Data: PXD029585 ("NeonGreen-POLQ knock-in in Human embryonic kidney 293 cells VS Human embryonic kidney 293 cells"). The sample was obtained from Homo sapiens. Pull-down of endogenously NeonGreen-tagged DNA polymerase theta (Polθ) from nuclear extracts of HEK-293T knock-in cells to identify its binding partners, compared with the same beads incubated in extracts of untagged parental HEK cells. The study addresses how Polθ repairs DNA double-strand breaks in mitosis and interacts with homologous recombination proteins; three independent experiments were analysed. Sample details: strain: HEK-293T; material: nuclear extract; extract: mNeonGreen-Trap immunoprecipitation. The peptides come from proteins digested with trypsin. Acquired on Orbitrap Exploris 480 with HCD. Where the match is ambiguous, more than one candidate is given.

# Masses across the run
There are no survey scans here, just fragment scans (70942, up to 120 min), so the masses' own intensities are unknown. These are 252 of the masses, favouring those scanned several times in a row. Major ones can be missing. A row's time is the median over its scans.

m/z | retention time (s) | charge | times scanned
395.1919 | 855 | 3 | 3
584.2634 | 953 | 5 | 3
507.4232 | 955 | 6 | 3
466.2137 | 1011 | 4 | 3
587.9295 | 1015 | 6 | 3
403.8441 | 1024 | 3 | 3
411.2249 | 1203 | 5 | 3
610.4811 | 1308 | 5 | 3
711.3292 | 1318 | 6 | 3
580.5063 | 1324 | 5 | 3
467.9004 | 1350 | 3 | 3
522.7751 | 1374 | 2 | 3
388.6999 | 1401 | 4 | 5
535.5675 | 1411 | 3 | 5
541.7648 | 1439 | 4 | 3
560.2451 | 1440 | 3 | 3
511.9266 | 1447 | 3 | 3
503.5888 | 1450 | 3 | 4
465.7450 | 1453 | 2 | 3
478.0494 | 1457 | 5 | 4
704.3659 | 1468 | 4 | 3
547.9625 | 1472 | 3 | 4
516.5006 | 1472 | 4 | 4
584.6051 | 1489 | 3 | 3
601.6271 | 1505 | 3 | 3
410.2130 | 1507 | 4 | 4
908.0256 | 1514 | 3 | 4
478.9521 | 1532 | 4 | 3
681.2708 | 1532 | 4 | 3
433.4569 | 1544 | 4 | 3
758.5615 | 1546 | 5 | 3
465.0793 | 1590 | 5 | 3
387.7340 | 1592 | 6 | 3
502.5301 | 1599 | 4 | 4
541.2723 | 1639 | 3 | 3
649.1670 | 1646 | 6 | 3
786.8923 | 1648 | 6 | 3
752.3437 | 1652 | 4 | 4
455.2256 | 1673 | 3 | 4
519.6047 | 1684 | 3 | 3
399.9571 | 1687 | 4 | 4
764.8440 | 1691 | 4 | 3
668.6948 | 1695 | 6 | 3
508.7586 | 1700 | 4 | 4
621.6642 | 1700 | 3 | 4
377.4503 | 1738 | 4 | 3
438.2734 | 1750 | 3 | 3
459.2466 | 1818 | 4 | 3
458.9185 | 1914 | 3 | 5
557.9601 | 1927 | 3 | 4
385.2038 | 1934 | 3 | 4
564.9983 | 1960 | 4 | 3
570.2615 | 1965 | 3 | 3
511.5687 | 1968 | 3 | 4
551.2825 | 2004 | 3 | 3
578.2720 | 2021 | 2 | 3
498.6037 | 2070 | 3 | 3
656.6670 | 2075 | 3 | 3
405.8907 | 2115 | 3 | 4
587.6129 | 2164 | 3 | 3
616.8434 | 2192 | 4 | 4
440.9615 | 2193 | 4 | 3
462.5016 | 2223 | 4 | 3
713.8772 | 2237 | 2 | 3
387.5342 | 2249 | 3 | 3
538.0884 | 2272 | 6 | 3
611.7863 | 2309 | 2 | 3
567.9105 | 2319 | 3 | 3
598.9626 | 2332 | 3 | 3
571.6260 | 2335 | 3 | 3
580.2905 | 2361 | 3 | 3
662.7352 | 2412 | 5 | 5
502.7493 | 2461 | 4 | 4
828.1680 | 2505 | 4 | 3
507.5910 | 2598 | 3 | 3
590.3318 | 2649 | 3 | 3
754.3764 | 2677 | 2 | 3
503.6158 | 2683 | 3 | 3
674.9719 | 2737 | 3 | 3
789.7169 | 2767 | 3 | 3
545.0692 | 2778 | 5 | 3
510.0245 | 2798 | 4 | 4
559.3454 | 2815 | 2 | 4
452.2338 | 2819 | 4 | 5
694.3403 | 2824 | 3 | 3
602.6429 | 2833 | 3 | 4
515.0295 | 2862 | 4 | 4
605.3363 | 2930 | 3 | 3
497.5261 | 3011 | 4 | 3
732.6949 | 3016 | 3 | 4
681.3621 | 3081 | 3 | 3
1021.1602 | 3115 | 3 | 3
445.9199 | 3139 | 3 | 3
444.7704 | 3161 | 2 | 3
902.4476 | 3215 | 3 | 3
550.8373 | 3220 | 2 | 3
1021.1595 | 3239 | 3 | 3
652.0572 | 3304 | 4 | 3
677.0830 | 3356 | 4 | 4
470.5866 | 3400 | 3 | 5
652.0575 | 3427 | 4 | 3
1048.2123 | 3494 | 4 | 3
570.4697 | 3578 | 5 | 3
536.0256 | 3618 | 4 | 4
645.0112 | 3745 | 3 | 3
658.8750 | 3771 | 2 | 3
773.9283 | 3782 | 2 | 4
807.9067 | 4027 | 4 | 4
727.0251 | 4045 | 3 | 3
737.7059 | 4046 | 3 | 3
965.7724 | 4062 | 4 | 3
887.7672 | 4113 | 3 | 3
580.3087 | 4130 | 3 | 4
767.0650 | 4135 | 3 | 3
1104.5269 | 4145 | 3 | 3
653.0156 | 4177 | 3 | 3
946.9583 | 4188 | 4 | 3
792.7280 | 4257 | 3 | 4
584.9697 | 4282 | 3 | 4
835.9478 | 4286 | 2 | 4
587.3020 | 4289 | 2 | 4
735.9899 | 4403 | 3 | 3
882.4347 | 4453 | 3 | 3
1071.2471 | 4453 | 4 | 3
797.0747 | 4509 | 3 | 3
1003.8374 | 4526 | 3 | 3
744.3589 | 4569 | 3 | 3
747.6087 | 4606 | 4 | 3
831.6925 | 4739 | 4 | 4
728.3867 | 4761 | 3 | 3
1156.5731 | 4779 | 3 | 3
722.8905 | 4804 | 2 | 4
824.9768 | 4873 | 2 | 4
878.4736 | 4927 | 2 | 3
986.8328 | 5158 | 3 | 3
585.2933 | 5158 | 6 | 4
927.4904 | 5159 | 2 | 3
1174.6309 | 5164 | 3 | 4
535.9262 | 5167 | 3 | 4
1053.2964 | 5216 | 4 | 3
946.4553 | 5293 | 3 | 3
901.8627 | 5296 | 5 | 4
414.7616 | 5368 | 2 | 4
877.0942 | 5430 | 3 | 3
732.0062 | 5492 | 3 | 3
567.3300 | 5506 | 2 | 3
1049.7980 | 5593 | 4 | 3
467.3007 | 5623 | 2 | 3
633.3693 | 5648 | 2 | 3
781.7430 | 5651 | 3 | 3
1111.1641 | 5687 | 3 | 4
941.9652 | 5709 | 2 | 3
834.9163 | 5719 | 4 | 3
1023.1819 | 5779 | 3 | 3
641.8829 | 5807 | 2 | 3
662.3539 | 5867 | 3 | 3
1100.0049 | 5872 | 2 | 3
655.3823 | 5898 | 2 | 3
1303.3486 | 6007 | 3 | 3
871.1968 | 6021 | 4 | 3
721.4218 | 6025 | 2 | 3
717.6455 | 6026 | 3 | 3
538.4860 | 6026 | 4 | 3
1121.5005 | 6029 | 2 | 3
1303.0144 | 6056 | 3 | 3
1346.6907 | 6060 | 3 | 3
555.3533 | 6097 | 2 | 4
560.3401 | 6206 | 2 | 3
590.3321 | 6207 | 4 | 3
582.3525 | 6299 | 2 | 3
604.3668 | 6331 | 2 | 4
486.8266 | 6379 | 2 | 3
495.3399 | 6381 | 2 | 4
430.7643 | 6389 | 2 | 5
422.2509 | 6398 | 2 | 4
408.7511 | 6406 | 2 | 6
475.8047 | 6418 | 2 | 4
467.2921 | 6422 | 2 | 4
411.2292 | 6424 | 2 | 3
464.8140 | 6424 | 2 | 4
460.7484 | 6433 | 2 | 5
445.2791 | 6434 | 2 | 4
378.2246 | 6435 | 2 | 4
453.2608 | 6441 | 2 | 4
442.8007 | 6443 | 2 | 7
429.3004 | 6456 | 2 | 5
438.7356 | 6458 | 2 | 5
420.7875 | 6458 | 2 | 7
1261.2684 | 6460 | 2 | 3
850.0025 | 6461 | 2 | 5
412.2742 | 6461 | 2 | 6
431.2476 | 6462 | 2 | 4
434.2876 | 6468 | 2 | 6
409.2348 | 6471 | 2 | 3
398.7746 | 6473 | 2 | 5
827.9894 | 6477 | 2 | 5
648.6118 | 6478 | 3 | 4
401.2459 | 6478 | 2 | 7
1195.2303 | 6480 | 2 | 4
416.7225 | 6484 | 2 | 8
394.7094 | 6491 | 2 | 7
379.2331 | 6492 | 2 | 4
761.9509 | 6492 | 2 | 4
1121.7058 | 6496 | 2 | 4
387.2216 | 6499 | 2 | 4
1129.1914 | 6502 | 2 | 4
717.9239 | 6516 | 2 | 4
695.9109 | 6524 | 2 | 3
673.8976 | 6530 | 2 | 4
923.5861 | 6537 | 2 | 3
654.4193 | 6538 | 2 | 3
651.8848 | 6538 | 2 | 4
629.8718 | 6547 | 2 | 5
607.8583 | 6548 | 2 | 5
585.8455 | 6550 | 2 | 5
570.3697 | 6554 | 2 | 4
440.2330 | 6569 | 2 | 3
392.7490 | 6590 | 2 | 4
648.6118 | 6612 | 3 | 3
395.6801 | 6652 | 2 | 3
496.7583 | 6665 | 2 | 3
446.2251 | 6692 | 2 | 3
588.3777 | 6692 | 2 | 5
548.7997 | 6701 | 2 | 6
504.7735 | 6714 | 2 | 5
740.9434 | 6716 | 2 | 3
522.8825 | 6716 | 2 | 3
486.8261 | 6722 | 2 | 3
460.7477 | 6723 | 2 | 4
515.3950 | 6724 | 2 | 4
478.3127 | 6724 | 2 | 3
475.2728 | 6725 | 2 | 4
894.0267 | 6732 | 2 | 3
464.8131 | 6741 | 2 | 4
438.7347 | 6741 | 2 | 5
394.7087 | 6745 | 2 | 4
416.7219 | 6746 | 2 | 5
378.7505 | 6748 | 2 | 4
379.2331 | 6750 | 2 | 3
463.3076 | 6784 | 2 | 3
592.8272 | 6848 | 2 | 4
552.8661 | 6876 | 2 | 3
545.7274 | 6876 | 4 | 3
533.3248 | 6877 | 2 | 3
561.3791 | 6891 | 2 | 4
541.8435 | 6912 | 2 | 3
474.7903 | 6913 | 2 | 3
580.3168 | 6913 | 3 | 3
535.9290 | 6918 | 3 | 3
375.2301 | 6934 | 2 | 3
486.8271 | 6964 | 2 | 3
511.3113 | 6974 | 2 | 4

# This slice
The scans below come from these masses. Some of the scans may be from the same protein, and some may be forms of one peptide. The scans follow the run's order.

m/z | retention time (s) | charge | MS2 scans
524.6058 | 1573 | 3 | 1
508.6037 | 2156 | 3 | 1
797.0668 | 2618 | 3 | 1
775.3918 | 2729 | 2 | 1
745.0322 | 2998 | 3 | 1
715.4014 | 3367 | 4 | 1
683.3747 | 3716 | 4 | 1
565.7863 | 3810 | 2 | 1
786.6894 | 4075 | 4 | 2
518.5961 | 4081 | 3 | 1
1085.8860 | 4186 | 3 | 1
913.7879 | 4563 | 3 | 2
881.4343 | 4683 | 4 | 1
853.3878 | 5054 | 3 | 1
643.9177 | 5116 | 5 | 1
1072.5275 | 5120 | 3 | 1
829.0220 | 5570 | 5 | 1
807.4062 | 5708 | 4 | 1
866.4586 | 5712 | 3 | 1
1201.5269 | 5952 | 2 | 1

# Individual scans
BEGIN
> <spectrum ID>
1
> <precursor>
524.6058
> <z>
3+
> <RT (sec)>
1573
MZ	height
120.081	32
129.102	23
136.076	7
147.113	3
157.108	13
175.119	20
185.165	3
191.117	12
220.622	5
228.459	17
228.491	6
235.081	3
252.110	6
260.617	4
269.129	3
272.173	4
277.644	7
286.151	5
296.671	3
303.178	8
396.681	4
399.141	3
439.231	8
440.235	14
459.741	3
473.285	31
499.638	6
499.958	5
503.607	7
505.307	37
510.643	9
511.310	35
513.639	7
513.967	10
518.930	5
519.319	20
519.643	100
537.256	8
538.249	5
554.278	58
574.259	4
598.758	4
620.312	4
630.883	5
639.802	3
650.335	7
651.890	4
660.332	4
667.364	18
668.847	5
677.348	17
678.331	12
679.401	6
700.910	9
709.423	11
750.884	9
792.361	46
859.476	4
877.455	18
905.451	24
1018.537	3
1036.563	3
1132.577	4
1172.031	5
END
Hits:
1. AFSRSENLINHQR, probability 0.99
Protein: Zinc finger protein 184 (ZNF184, Q99676)
Matched peaks: 175.12 y1; 303.18 y2; 440.24 y3; 220.62 y3++; 554.28 y4; 277.64 y4++; 667.36 y5; 677.35 y11++; 750.88 y12++; 678.33 b6; 792.36 b7; 396.68 b7++; 905.45 b8; 1018.54 b9; 1132.58 b10; 157.11 y1-H2O; 286.15 y2-NH3; 537.26 y4-NH3; 269.13 y4-NH3++; 650.34 y5-NH3; 877.46 y7-NH3; 439.23 y7-NH3++; 668.85 y11-NH3++; 191.12 a2; 518.93 p-NH3+++; 252.11 int NH; 120.08 imm F

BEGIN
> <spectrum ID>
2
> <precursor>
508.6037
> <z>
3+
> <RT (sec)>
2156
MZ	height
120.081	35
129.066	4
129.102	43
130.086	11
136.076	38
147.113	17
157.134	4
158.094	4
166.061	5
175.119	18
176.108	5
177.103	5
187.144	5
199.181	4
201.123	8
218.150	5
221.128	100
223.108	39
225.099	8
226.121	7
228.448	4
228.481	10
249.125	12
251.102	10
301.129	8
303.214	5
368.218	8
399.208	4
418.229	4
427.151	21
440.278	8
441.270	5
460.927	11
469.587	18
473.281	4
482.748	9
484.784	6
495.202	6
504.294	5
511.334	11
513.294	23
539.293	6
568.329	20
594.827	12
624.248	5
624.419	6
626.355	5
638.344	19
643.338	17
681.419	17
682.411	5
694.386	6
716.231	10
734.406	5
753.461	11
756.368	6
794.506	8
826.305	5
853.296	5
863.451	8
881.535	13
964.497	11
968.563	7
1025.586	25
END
Hits:
1. TFSYGSSLIQHRK, probability 0.99
Protein: Zinc finger protein 184 (ZNF184, Q99676)
Matched peaks: 147.11 y1; 303.21 y2; 440.28 y3; 568.33 y4; 681.42 y5; 794.51 y6; 881.54 y7; 441.27 y7++; 968.56 y8; 484.78 y8++; 1025.59 y9; 513.29 y9++; 594.83 y10++; 638.34 y11++; 249.13 b2; 129.10 y1-H2O; 130.09 y1-NH3; 504.29 y9-H2O++; 221.13 a2; 201.12 int SL; 223.11 int SY-CO; 251.10 int SY; 120.08 imm F; 136.08 imm Y

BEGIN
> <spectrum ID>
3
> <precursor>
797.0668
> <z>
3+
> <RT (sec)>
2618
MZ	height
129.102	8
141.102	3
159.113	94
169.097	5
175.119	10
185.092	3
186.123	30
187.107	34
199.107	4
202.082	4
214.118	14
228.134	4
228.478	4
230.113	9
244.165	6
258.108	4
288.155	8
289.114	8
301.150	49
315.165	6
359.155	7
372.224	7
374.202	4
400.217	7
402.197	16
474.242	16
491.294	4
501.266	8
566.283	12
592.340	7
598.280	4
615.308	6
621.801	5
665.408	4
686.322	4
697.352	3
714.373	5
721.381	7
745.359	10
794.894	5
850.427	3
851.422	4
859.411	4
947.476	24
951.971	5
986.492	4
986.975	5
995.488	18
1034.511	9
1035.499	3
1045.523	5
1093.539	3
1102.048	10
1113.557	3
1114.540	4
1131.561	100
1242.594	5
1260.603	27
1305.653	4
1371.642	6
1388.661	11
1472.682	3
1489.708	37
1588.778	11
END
Hits:
1. SVNVSSNLVTQEPSPEETSTKR, probability 0.99
Protein: Zinc finger protein 184 (ZNF184, Q99676)
Matched peaks: 175.12 y1; 491.29 y4; 592.34 y5; 721.38 y6; 850.43 y7; 947.48 y8; 474.24 y8++; 1034.51 y9; 1131.56 y10; 566.28 y10++; 1260.60 y11; 1388.66 y12; 1489.71 y13; 745.36 y13++; 1588.78 y14; 794.89 y14++; 951.97 y17++; 995.49 y18++; 1102.05 y20++; 187.11 b2; 301.15 b3; 400.22 b4; 1113.56 y10-H2O; 1114.54 y10-NH3; 1242.59 y11-H2O; 621.80 y11-H2O++; 1371.64 y12-NH3; 686.32 y12-NH3++; 1472.68 y13-NH3; 986.98 y18-NH3++; 1093.54 y20-NH3++; 169.10 b2-H2O; 159.11 a2; 372.22 a4; 185.09 int PS; 186.12 int VN-CO; 202.08 int SN; 214.12 int VN; 228.13 int NL; 230.11 int TQ; 258.11 int QE; 289.11 int SSN; 315.17 int SNL; 359.16 int TQE; 402.20 int SSNL

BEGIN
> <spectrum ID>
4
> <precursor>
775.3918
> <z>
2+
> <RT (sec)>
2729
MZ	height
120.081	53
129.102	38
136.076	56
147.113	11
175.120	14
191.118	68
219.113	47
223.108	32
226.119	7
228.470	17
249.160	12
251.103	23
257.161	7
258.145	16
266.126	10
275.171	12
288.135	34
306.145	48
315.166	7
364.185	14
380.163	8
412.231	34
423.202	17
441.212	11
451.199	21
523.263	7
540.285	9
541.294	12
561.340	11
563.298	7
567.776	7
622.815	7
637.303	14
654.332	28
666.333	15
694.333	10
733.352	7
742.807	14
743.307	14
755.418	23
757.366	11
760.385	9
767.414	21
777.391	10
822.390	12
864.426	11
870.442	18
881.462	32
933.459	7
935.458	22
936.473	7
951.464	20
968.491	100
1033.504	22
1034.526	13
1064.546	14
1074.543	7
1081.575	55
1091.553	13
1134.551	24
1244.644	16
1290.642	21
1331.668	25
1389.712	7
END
Hits:
1. AFSYLSNLNQHQK, probability 0.99
Protein: Zinc finger protein 184 (ZNF184, Q99676)
Matched peaks: 147.11 y1; 275.17 y2; 412.23 y3; 540.29 y4; 654.33 y5; 767.41 y6; 881.46 y7; 968.49 y8; 1081.58 y9; 541.29 y9++; 1244.64 y10; 1331.67 y11; 666.33 y11++; 219.11 b2; 306.15 b3; 129.10 y1-H2O; 257.16 y2-H2O; 258.15 y2-NH3; 523.26 y4-NH3; 637.30 y5-NH3; 864.43 y7-NH3; 951.46 y8-NH3; 1064.55 y9-NH3; 288.14 b3-H2O; 451.20 b4-H2O; 191.12 a2; 223.11 int SY-CO; 251.10 int SY; 266.13 int QH; 315.17 int LSN; 364.19 int SYL; 120.08 imm F; 136.08 imm Y

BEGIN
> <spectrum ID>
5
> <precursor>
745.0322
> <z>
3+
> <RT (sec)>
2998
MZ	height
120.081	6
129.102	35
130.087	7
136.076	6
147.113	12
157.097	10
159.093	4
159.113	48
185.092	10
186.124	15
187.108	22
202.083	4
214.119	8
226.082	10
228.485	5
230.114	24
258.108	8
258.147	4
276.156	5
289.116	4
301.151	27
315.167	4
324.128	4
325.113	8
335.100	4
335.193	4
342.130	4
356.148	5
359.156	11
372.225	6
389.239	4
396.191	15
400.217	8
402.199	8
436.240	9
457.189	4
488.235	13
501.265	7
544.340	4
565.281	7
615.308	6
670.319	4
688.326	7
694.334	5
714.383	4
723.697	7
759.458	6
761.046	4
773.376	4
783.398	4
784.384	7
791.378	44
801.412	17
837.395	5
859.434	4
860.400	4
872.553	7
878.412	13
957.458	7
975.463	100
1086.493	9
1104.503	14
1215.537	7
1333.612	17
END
Compared with scan 3, the neutral mass is about 156.10 Da lighter. Recurring here: that scan's b2, b3 and b4. Moved by the same mass, divided by the ion's charge: scan 3's y4 to 335.19 (y3 here), y5 to 436.24 (y4 here), y6 to 565.28 (y5 here), y8 to 791.38 (y7 here), y8++ to 396.19 (y7++ here).
Hits:
1. SVNVSSNLVTQEPSPEETSTK, probability 0.99
Protein: Zinc finger protein 184 (ZNF184, Q99676)
Matched peaks: 147.11 y1; 335.19 y3; 436.24 y4; 565.28 y5; 791.38 y7; 396.19 y7++; 878.41 y8; 975.46 y9; 488.24 y9++; 1104.50 y10; 1333.61 y12; 187.11 b2; 301.15 b3; 400.22 b4; 688.33 b7; 801.41 b8; 129.10 y1-H2O; 130.09 y1-NH3; 159.09 y3-H2O++; 860.40 y8-H2O; 957.46 y9-H2O; 1086.49 y10-H2O; 1215.54 y11-NH3; 670.32 b7-H2O; 783.40 b8-H2O; 784.38 b8-NH3; 159.11 a2; 372.23 a4; 157.10 int PS-CO; 185.09 int PS; 186.12 int VN-CO; 202.08 int SN; 214.12 int VN; 230.11 int TQ; 258.11 int QE; 289.12 int SSN; 315.17 int SNL; 356.15 int PEE; 359.16 int TQE; 402.20 int SSNL

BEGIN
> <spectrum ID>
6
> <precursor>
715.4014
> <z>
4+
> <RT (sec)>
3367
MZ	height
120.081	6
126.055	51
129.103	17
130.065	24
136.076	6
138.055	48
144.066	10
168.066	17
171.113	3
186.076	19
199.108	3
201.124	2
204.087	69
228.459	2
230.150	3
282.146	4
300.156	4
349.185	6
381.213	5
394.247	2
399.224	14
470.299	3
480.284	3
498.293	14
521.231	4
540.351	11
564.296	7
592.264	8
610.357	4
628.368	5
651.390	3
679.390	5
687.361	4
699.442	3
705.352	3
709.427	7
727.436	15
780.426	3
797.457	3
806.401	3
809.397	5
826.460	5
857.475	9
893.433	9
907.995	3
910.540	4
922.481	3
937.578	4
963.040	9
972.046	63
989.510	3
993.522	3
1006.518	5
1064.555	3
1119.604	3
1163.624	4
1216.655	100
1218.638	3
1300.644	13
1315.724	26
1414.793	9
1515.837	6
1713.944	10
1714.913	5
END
Hits:
1. AVEMHAAVIAAVKPLSSSSVLQEPPAKK, probability 0.90
Protein: Zinc finger CCCH domain-containing protein 11A (ZC3H11A, O75152)
Matched peaks: 540.35 y5; 797.46 y7; 399.22 y7++; 910.54 y8; 171.11 b2; 300.16 b3; 809.40 b8; 922.48 b9; 993.52 b10; 1064.56 b11; 1163.62 b12; 129.10 y1-H2O; 651.39 y6-H2O; 780.43 y7-NH3; 282.15 b3-H2O

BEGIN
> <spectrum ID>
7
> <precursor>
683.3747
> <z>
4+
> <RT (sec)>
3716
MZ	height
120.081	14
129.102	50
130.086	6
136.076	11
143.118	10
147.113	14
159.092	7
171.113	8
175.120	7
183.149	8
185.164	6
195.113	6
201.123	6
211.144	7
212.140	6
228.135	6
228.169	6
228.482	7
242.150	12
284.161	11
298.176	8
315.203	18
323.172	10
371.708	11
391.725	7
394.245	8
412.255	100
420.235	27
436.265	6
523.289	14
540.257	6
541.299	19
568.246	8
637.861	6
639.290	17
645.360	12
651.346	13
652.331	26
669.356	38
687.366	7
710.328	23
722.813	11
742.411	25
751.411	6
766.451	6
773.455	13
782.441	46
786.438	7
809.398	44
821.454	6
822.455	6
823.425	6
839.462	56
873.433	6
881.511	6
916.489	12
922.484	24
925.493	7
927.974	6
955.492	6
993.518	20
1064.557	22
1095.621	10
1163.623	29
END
Relative to scan 6, this peptide measures about 128.11 Da lighter. The peaks in common include scan 6's b2, b8, b9, b10, b11 and b12. Moved by the same mass: scan 6's y7 to 669.36 (y6 here), y8 to 782.44 (y7 here).
Hits:
1. AVEMHAAVIAAVKPLSSSSVLQEPPAK, probability 0.99
Protein: Zinc finger CCCH domain-containing protein 11A (ZC3H11A, O75152)
Matched peaks: 147.11 y1; 315.20 y3; 412.26 y4; 541.30 y5; 669.36 y6; 782.44 y7; 391.73 y7++; 881.51 y8; 523.29 y15+++; 171.11 b2; 639.29 b6; 710.33 b7; 809.40 b8; 922.48 b9; 993.52 b10; 1064.56 b11; 1163.62 b12; 925.49 b19++; 129.10 y1-H2O; 130.09 y1-NH3; 201.12 y2-NH3; 298.18 y3-NH3; 394.25 y4-H2O; 651.35 y6-H2O; 652.33 y6-NH3; 786.44 b16-NH3++; 916.49 b19-H2O++; 143.12 a2; 183.15 int PL-CO; 195.11 int PP; 211.14 int PL; 242.15 int LQ
Likely also present: VKPTFSLPPQLPPPVNTSK, charge 3, m/z 683.06; its peaks: 228.17 b2; 645.36 y6; 742.41 y7; 773.46 b7; 839.46 y8; 1095.62 b10

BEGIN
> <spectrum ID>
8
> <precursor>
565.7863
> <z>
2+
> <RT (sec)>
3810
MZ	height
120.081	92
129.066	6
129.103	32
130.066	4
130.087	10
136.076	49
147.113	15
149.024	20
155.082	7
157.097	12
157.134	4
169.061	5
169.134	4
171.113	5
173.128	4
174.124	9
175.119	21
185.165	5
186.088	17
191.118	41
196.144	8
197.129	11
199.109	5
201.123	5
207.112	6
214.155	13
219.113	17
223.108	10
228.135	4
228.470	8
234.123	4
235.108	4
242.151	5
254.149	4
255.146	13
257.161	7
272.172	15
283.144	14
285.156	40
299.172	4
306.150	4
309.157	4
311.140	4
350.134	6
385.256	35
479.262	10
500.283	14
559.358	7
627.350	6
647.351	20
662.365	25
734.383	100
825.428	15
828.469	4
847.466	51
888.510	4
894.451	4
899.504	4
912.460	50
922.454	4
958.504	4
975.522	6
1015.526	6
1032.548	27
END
Hits:
1. AFSYCSALIR, probability 0.99
Protein: Zinc finger protein 184 (ZNF184, Q99676)
Matched peaks: 175.12 y1; 559.36 y5; 662.37 y6; 825.43 y7; 912.46 y8; 219.11 b2; 306.15 b3; 894.45 y8-H2O; 191.12 a2; 120.08 imm F; 136.08 imm Y

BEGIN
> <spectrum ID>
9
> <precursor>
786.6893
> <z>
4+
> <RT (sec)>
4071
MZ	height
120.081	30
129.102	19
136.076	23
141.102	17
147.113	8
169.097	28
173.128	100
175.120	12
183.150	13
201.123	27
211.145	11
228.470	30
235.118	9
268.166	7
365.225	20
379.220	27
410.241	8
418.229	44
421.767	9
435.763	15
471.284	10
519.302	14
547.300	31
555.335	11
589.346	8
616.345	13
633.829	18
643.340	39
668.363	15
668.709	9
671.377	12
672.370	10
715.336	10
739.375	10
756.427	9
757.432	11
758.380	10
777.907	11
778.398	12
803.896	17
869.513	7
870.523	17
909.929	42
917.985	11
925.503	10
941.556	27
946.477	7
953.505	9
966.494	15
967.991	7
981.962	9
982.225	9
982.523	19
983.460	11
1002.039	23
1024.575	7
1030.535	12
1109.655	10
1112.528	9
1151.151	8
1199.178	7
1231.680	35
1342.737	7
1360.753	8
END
Hits:
1. TVPAVAAHPLIAPAYAQLQPHQLLPQPSSK, probability 0.90
Protein: Polyhomeotic-like protein 2 (PHC2, Q8IXK0)
Matched peaks: 147.11 y1; 418.23 y4; 643.34 y6; 756.43 y7; 869.51 y8; 1231.68 y11; 616.35 y11++; 953.51 y17++; 1002.04 y18++; 668.36 y18+++; 1199.18 y22++; 201.12 b2; 129.10 y1-H2O; 173.13 a2; 268.17 int VPA; 410.24 int PAVAA; 547.30 int PAVAAH; 589.35 int PHQLL; 136.08 imm Y

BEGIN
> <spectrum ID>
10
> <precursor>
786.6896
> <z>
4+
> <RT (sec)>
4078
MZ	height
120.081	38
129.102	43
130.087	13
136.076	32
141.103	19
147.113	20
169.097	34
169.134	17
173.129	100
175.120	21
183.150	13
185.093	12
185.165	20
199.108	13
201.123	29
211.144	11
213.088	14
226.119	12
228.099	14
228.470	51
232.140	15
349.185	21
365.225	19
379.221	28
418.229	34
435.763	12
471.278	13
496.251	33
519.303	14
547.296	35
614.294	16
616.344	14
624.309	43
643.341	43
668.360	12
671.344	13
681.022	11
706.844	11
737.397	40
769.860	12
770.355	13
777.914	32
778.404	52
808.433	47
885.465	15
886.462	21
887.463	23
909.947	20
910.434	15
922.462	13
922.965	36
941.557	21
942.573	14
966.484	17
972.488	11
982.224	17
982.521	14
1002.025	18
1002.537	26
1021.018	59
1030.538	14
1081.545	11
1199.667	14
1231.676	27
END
The same precursor as scan 9 and at about the same time. Shared peaks include scan 9's b2, y1, y4, y6, y11, y11++ and y18+++.
Hits:
1. TVPAVAAHPLIAPAYAQLQPHQLLPQPSSK, probability 0.60
2. something else, probability 0.40
Protein: Polyhomeotic-like protein 2 (PHC2, Q8IXK0), if the peptide is right
Matched peaks: 147.11 y1; 418.23 y4; 643.34 y6; 1231.68 y11; 616.34 y11++; 668.36 y18+++; 201.12 b2; 129.10 y1-H2O; 130.09 y1-NH3; 173.13 a2; 547.30 int PAVAAH; 136.08 imm Y

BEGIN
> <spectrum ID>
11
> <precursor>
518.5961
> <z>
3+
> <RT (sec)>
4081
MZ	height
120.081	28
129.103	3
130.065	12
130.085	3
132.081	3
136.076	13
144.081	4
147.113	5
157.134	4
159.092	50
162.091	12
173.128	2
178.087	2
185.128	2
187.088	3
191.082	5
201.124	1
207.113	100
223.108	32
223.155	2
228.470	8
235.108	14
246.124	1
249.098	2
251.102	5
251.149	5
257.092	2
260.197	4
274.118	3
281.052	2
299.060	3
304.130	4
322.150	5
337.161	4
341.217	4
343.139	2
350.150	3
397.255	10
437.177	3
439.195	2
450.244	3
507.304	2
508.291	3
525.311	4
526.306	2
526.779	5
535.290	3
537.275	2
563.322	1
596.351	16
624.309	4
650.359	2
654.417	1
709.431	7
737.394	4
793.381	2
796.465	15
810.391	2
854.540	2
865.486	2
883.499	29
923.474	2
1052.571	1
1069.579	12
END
Hits:
1. SFSYWSSLAQHLK, probability 0.99
Protein: Zinc finger protein 184 (ZNF184, Q99676)
Matched peaks: 147.11 y1; 260.20 y2; 397.26 y3; 525.31 y4; 596.35 y5; 709.43 y6; 796.47 y7; 883.50 y8; 1069.58 y9; 535.29 y9++; 235.11 b2; 129.10 y1-H2O; 130.09 y1-NH3; 507.30 y4-H2O; 508.29 y4-NH3; 865.49 y8-H2O; 526.78 y9-NH3++; 304.13 b3-H2O; 207.11 a2; 157.13 int LA-CO; 173.13 int SL-CO; 185.13 int LA; 201.12 int SL; 223.11 int SY-CO; 223.16 int HL-CO; 246.12 int WS-CO; 251.10 int SY; 251.15 int HL; 274.12 int WS; 337.16 int AQH; 350.15 int YW; 450.24 int LAQH; 120.08 imm F; 136.08 imm Y; 159.09 imm W

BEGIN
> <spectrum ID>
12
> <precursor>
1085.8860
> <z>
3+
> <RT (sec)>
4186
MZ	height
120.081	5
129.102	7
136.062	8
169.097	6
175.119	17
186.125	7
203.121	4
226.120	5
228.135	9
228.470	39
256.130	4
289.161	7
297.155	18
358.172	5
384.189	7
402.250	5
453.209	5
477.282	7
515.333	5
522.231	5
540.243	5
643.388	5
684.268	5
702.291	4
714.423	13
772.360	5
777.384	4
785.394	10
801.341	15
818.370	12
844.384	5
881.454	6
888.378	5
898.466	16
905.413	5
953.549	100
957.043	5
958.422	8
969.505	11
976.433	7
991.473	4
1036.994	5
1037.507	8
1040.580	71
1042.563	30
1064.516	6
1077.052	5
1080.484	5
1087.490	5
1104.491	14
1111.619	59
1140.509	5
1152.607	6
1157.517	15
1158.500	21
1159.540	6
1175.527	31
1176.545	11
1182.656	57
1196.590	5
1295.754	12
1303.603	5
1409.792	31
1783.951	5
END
Hits:
1. QGSTSGSNVSAQAPAQSSSINLAASPAAAQLLNR via the M+1 peak, probability 0.99
Protein: Polyhomeotic-like protein 2 (PHC2, Q8IXK0)
Matched peaks: 175.12 y1; 289.16 y2; 402.25 y3; 515.33 y4; 643.39 y5; 714.42 y6; 953.55 y9; 477.28 y9++; 1040.58 y10; 1111.62 y11; 1182.66 y12; 1295.75 y13; 1409.79 y14; 1783.95 y18; 818.37 b9; 905.41 b10; 976.43 b11; 1104.49 b12; 1175.53 b13; 801.34 b9-NH3; 888.38 b10-NH3; 958.42 b11-H2O; 1157.52 b13-H2O; 1158.50 b13-NH3; 169.10 int AP; 228.14 int IN; 256.13 int ASP; 297.16 int QAP; 358.17 int GSNV; 384.19 int PAQS

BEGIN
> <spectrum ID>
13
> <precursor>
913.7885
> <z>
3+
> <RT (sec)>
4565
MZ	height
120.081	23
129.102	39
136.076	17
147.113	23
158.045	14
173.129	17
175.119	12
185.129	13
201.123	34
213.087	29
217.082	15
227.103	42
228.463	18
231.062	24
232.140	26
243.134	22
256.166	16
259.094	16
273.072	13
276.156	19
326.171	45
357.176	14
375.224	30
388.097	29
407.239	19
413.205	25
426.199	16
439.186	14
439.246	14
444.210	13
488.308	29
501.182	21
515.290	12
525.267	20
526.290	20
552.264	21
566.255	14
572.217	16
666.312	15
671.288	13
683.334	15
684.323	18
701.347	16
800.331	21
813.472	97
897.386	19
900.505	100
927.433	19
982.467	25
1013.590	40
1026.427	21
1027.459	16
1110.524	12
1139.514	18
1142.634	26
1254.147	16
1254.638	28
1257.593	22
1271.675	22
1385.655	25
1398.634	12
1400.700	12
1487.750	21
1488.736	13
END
Hits:
1. LENSVSAPEPDISEEELSPEVIVEK, probability 0.99
Protein: Zinc finger protein 184 (ZNF184, Q99676)
Matched peaks: 147.11 y1; 276.16 y2; 375.22 y3; 488.31 y4; 813.47 y7; 407.24 y7++; 900.51 y8; 1013.59 y9; 1142.63 y10; 1271.68 y11; 1400.70 y12; 1487.75 y13; 243.13 b2; 357.18 b3; 444.21 b4; 701.35 b7; 927.43 b9; 1139.51 b11; 129.10 y1-H2O; 1254.64 y11-NH3; 426.20 b4-H2O; 525.27 b5-H2O; 683.33 b7-H2O; 684.32 b7-NH3; 173.13 int IS-CO; 201.12 int IS; 213.09 int PD; 217.08 int SE; 227.10 int PE; 259.09 int EE; 326.17 int PDI; 413.21 int PDIS; 439.19 int PEPD; 552.26 int PEPDI; 671.29 int PDISEE

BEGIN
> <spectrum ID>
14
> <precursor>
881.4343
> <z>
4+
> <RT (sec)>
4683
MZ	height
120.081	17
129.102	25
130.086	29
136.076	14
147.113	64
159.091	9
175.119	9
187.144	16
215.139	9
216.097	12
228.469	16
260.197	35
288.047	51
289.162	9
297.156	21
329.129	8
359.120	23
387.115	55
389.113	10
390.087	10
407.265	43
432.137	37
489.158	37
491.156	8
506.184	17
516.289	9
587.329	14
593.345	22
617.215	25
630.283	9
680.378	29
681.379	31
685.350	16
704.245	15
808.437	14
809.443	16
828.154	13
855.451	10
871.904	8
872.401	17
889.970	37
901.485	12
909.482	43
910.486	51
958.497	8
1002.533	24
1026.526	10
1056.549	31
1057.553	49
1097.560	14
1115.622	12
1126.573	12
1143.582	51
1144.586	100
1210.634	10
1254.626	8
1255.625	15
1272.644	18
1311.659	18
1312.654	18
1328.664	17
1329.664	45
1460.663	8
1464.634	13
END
Hits:
1. TLYDHVDEVTCLAFHPTEQILASGSRDYTLK, probability 0.90
Protein: Cleavage stimulation factor subunit 1 (CSTF1, Q05048)
Matched peaks: 147.11 y1; 260.20 y2; 1026.53 y9; 1097.56 y10; 1210.63 y11; 889.97 y16++; 958.50 y17++; 215.14 b2; 630.28 b5; 1460.66 b13; 129.10 y1-H2O; 130.09 y1-NH3; 187.14 a2; 120.08 imm F; 136.08 imm Y

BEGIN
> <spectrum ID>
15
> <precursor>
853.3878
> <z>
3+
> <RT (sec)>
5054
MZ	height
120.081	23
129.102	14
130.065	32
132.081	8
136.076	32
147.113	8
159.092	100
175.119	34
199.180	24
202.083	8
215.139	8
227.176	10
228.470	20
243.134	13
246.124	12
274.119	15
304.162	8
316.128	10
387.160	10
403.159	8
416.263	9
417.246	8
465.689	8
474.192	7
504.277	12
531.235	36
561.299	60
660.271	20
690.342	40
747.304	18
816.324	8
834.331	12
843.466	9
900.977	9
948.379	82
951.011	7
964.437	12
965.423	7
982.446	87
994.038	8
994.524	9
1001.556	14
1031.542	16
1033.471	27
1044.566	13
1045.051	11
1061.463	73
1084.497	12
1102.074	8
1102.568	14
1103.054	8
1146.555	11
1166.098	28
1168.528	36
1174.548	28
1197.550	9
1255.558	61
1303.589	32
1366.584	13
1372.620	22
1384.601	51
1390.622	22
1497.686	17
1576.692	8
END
Hits:
1. RDDSWSSNLLESWEYEGSLER, probability 0.99
Protein: Zinc finger protein 184 (ZNF184, Q99676)
Matched peaks: 175.12 y1; 304.16 y2; 417.25 y3; 504.28 y4; 561.30 y5; 690.34 y6; 982.45 y8; 1168.53 y9; 1255.56 y10; 1384.60 y11; 1497.69 y12; 387.16 b3; 474.19 b4; 660.27 b5; 747.30 b6; 834.33 b7; 948.38 b8; 1061.46 b9; 531.24 b9++; 1174.55 b10; 1303.59 b11; 1390.62 b12; 1576.69 b13; 964.44 y8-H2O; 965.42 y8-NH3; 1366.58 y11-H2O; 816.32 b7-H2O; 465.69 b8-H2O++; 1372.62 b12-H2O; 1033.47 a9; 1146.56 a10; 199.18 int LL-CO; 202.08 int SN; 215.14 int LE-CO; 227.18 int LL; 243.13 int LE; 246.12 int SW-CO; 274.12 int SW; 316.13 int WE; 403.16 int ESW; 136.08 imm Y; 159.09 imm W

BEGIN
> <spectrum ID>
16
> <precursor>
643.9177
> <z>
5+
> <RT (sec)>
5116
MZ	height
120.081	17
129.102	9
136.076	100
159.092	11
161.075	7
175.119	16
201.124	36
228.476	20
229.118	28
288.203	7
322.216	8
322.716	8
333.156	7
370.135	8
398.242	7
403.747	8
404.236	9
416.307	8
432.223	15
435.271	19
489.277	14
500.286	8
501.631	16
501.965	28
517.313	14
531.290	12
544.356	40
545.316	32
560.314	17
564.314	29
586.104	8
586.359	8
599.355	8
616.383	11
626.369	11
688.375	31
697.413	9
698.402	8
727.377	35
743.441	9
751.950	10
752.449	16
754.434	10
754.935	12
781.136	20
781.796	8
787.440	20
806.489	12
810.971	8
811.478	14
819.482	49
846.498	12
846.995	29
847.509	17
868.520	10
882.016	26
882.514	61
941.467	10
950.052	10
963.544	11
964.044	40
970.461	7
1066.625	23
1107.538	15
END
Hits:
1. DLVGMGHHFLPSEPTKWNVEDVYEFIR, probability 0.90
Protein: Polyhomeotic-like protein 2 (PHC2, Q8IXK0)
Matched peaks: 175.12 y1; 288.20 y2; 435.27 y3; 564.31 y4; 727.38 y5; 941.47 y7; 229.12 b2; 1107.54 b10; 201.12 a2; 120.08 imm F; 136.08 imm Y; 159.09 imm W

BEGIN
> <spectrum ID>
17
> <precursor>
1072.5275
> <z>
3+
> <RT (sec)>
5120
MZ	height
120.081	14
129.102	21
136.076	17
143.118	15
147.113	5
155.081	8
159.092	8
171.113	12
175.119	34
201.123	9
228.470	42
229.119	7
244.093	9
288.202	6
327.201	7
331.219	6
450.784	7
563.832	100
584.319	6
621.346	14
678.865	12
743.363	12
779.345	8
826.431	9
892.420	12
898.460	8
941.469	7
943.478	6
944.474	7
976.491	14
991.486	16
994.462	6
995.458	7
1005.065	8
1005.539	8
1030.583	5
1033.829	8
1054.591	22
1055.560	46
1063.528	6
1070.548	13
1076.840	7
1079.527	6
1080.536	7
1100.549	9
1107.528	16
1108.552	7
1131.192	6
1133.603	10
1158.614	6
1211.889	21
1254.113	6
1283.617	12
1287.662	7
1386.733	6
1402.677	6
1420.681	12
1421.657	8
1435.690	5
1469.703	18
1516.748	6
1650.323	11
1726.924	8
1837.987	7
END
The same neutral mass as scan 16, in a different charge state and at about the same time. The peaks in common include scan 16's b2, b10, y1, y2 and y7.
Hits:
1. DLVGMGHHFLPSEPTKWNVEDVYEFIR, probability 0.90
Protein: Polyhomeotic-like protein 2 (PHC2, Q8IXK0)
Matched peaks: 175.12 y1; 288.20 y2; 826.43 y6; 941.47 y7; 1283.62 y10; 1469.70 y11; 898.46 y14++; 229.12 b2; 994.46 b9; 1107.53 b10; 1420.68 b13; 1435.69 y24-H2O++; 1402.68 b13-H2O; 201.12 a2; 327.20 int PTK; 120.08 imm F; 136.08 imm Y; 159.09 imm W; 995.46 b9 isotope

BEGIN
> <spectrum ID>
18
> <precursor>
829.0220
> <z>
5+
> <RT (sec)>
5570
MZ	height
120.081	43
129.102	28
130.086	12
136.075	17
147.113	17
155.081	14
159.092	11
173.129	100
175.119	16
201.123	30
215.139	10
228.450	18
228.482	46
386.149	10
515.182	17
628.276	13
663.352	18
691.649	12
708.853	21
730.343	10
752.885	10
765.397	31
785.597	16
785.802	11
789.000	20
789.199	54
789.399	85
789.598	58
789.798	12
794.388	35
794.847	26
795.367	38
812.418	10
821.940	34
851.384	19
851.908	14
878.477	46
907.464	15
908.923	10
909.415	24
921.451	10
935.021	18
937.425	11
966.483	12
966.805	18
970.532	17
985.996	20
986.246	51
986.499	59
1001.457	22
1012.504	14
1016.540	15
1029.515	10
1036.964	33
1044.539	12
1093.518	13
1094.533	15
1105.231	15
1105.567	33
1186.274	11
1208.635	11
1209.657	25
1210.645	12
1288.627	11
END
Hits:
1. SLPGCQEIAEEFRAQEIDGQALLLLKEDHLMSAMNIK, probability 0.90
Protein: Polyhomeotic-like protein 2 (PHC2, Q8IXK0)
Matched peaks: 147.11 y1; 663.35 y6; 794.39 y7; 907.46 y8; 1044.54 y9; 708.85 y12++; 765.40 y13++; 821.94 y14++; 878.48 y15++; 935.02 y16++; 970.53 y17++; 1105.23 y29+++; 789.00 y35^5; 201.12 b2; 129.10 y1-H2O; 130.09 y1-NH3; 173.13 a2; 386.15 int PGCQ; 628.28 int PGCQEI; 120.08 imm F; 789.20 y35^5 isotope; 789.40 y35^5 2nd isotope; 789.60 y35^5 3rd isotope; 1105.57 y29+++ isotope

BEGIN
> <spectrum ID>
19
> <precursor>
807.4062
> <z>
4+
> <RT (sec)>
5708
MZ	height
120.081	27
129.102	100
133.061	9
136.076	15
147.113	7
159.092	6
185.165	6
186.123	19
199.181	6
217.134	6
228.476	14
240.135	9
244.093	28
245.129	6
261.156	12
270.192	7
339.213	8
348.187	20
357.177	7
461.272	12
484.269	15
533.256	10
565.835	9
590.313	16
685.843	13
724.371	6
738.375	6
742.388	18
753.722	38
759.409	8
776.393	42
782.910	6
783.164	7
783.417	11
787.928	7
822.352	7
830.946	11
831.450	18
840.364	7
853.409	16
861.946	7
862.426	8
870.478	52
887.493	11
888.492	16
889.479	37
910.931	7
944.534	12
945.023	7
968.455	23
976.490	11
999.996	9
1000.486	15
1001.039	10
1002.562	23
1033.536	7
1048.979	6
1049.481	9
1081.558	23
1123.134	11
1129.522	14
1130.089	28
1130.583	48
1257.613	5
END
Hits:
1. RLS[Phospho]SASTGKPPLSVEDDFEKLIWEISGGK, probability 0.45
2. RLSSAS[Phospho]TGKPPLSVEDDFEKLIWEISGGK, probability 0.25
3. RLSS[Phospho]ASTGKPPLSVEDDFEKLIWEISGGK, probability 0.25
Protein: Zinc finger CCCH domain-containing protein 11A (ZC3H11A, O75152)
Matched peaks for the leading candidate: 147.11 y1; 261.16 y3; 348.19 y4; 461.27 y5; 590.31 y6; 776.39 y7; 889.48 y8; 1002.56 y9; 565.84 y10++; 976.49 y17++; 1081.56 y19++; 1130.09 y20++; 753.72 y20+++; 270.19 b2; 840.36 b8; 968.46 b9; 533.26 b10++; 853.41 b16++; 910.93 b17++; 1048.98 b19++; 129.10 y1-H2O; 186.12 y2-H2O; 339.21 b3-H3PO4; 742.39 b8-H3PO4; 822.35 b8-H2O; 870.48 b9-H3PO4; 484.27 b10-H3PO4++; 861.95 b17-H3PO4++; 1000.00 b19-H3PO4++; 782.91 p-H3PO4++++; 120.08 imm F; 159.09 imm W; 783.16 p-H3PO4++++ isotope; 783.42 p-H3PO4++++ 2nd isotope; 1049.48 b19++ isotope; 1130.58 y20++ isotope

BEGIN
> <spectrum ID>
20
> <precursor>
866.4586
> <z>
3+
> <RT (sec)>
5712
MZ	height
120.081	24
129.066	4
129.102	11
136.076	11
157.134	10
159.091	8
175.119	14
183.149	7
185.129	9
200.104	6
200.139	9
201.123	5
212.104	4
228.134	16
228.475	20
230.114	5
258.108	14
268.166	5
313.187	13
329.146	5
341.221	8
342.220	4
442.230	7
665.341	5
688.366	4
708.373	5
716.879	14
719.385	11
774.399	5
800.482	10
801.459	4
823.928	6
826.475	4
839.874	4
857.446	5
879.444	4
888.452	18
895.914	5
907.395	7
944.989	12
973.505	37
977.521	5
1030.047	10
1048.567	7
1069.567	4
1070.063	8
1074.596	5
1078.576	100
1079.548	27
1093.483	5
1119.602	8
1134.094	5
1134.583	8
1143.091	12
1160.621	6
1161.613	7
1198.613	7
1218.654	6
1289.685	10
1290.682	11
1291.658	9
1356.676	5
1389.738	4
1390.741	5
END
Hits:
1. LAQEPLGLEVDQFLEDVRLQER, probability 0.99
Protein: Ribosome biogenesis protein NOP53 (NOP53, Q9NZM5)
Matched peaks: 175.12 y1; 800.48 y6; 716.88 y11++; 774.40 y12++; 823.93 y13++; 888.45 y14++; 944.99 y15++; 973.51 y16++; 1030.05 y17++; 1078.58 y18++; 1143.09 y19++; 185.13 b2; 313.19 b3; 442.23 b4; 708.37 y11-NH3++; 879.44 y14-H2O++; 1069.57 y18-H2O++; 1070.06 y18-NH3++; 1134.09 y19-H2O++; 1134.58 y19-NH3++; 1198.61 y20-NH3++; 157.13 a2; 200.10 int AQ; 230.11 int QE-CO; 258.11 int QE; 268.17 int PLG; 329.15 int AQE; 120.08 imm F

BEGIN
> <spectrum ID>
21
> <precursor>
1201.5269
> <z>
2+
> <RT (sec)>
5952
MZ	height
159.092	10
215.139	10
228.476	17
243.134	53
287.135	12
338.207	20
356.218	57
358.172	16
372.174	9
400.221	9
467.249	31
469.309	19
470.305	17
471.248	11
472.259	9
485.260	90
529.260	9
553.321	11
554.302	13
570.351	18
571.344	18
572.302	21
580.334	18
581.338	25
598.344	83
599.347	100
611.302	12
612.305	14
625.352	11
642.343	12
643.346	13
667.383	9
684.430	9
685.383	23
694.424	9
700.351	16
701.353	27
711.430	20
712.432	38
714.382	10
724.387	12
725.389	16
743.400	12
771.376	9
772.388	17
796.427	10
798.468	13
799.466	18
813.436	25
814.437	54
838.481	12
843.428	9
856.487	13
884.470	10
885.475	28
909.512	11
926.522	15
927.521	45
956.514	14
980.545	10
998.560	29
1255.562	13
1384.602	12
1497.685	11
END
Relative to scan 15, this peptide measures about 156.10 Da lighter. Shared peaks include that scan's y10, y11 and y12.
Hits:
1. DDSWSSNLLESWEYEGSLER, probability 0.60
2. something else, probability 0.40
Protein: Zinc finger protein 184 (ZNF184, Q99676), if the peptide is right
Matched peaks: 1255.56 y10; 1384.60 y11; 1497.69 y12; 287.14 y2-NH3; 400.22 y3-NH3; 159.09 imm W

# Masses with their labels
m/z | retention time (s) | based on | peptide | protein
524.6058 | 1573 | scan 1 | AFSRSENLINHQR | ZNF184
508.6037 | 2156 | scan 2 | TFSYGSSLIQHRK | ZNF184
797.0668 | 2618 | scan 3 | SVNVSSNLVTQEPSPEETSTKR | ZNF184
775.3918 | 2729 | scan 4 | AFSYLSNLNQHQK | ZNF184
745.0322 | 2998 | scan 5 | SVNVSSNLVTQEPSPEETSTK | ZNF184
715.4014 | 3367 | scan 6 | AVEMHAAVIAAVKPLSSSSVLQEPPAKK | ZC3H11A
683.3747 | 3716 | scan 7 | AVEMHAAVIAAVKPLSSSSVLQEPPAK | ZC3H11A
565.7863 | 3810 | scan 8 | AFSYCSALIR | ZNF184
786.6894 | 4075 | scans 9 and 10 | TVPAVAAHPLIAPAYAQLQPHQLLPQPSSK | PHC2
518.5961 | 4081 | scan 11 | SFSYWSSLAQHLK | ZNF184
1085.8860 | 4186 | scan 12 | QGSTSGSNVSAQAPAQSSSINLAASPAAAQLLNR via the M+1 peak | PHC2
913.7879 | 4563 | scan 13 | LENSVSAPEPDISEEELSPEVIVEK | ZNF184
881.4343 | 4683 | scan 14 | TLYDHVDEVTCLAFHPTEQILASGSRDYTLK | CSTF1
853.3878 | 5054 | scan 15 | RDDSWSSNLLESWEYEGSLER | ZNF184
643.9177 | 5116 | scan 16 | DLVGMGHHFLPSEPTKWNVEDVYEFIR | PHC2
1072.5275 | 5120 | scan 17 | DLVGMGHHFLPSEPTKWNVEDVYEFIR | PHC2
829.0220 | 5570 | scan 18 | SLPGCQEIAEEFRAQEIDGQALLLLKEDHLMSAMNIK | PHC2
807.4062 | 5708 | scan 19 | RLS[Phospho]SASTGKPPLSVEDDFEKLIWEISGGK (site uncertain) | ZC3H11A
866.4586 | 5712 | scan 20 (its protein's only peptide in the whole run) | LAQEPLGLEVDQFLEDVRLQER | NOP53 (rests on one peptide)
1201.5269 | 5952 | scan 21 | DDSWSSNLLESWEYEGSLER (uncertain) | ZNF184, if the peptide is right

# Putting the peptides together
- Scans 1, 2, 3, 4, 5, 8, 11, 13 and 15: 9 peptides of Zinc finger protein 184 (ZNF184, Q99676). These scans cover residues 105-129, 132-152, 186-207, 230-239, 258-270, 454-466, 510-522 and 566-578 of its 751 residues. Scan 21 may belong here too.
- Scans 6, 7 and 19: 3 peptides of Zinc finger CCCH domain-containing protein 11A (ZC3H11A, O75152). These scans cover residues 672-699 and 756-784 of its 810 residues.
- Scans 9, 12, 16, 17 and 18: 4 peptides of Polyhomeotic-like protein 2 (PHC2, Q8IXK0). These scans cover residues 119-152, 313-342 and 778-841 of its 858 residues. Scan 10 may belong here too.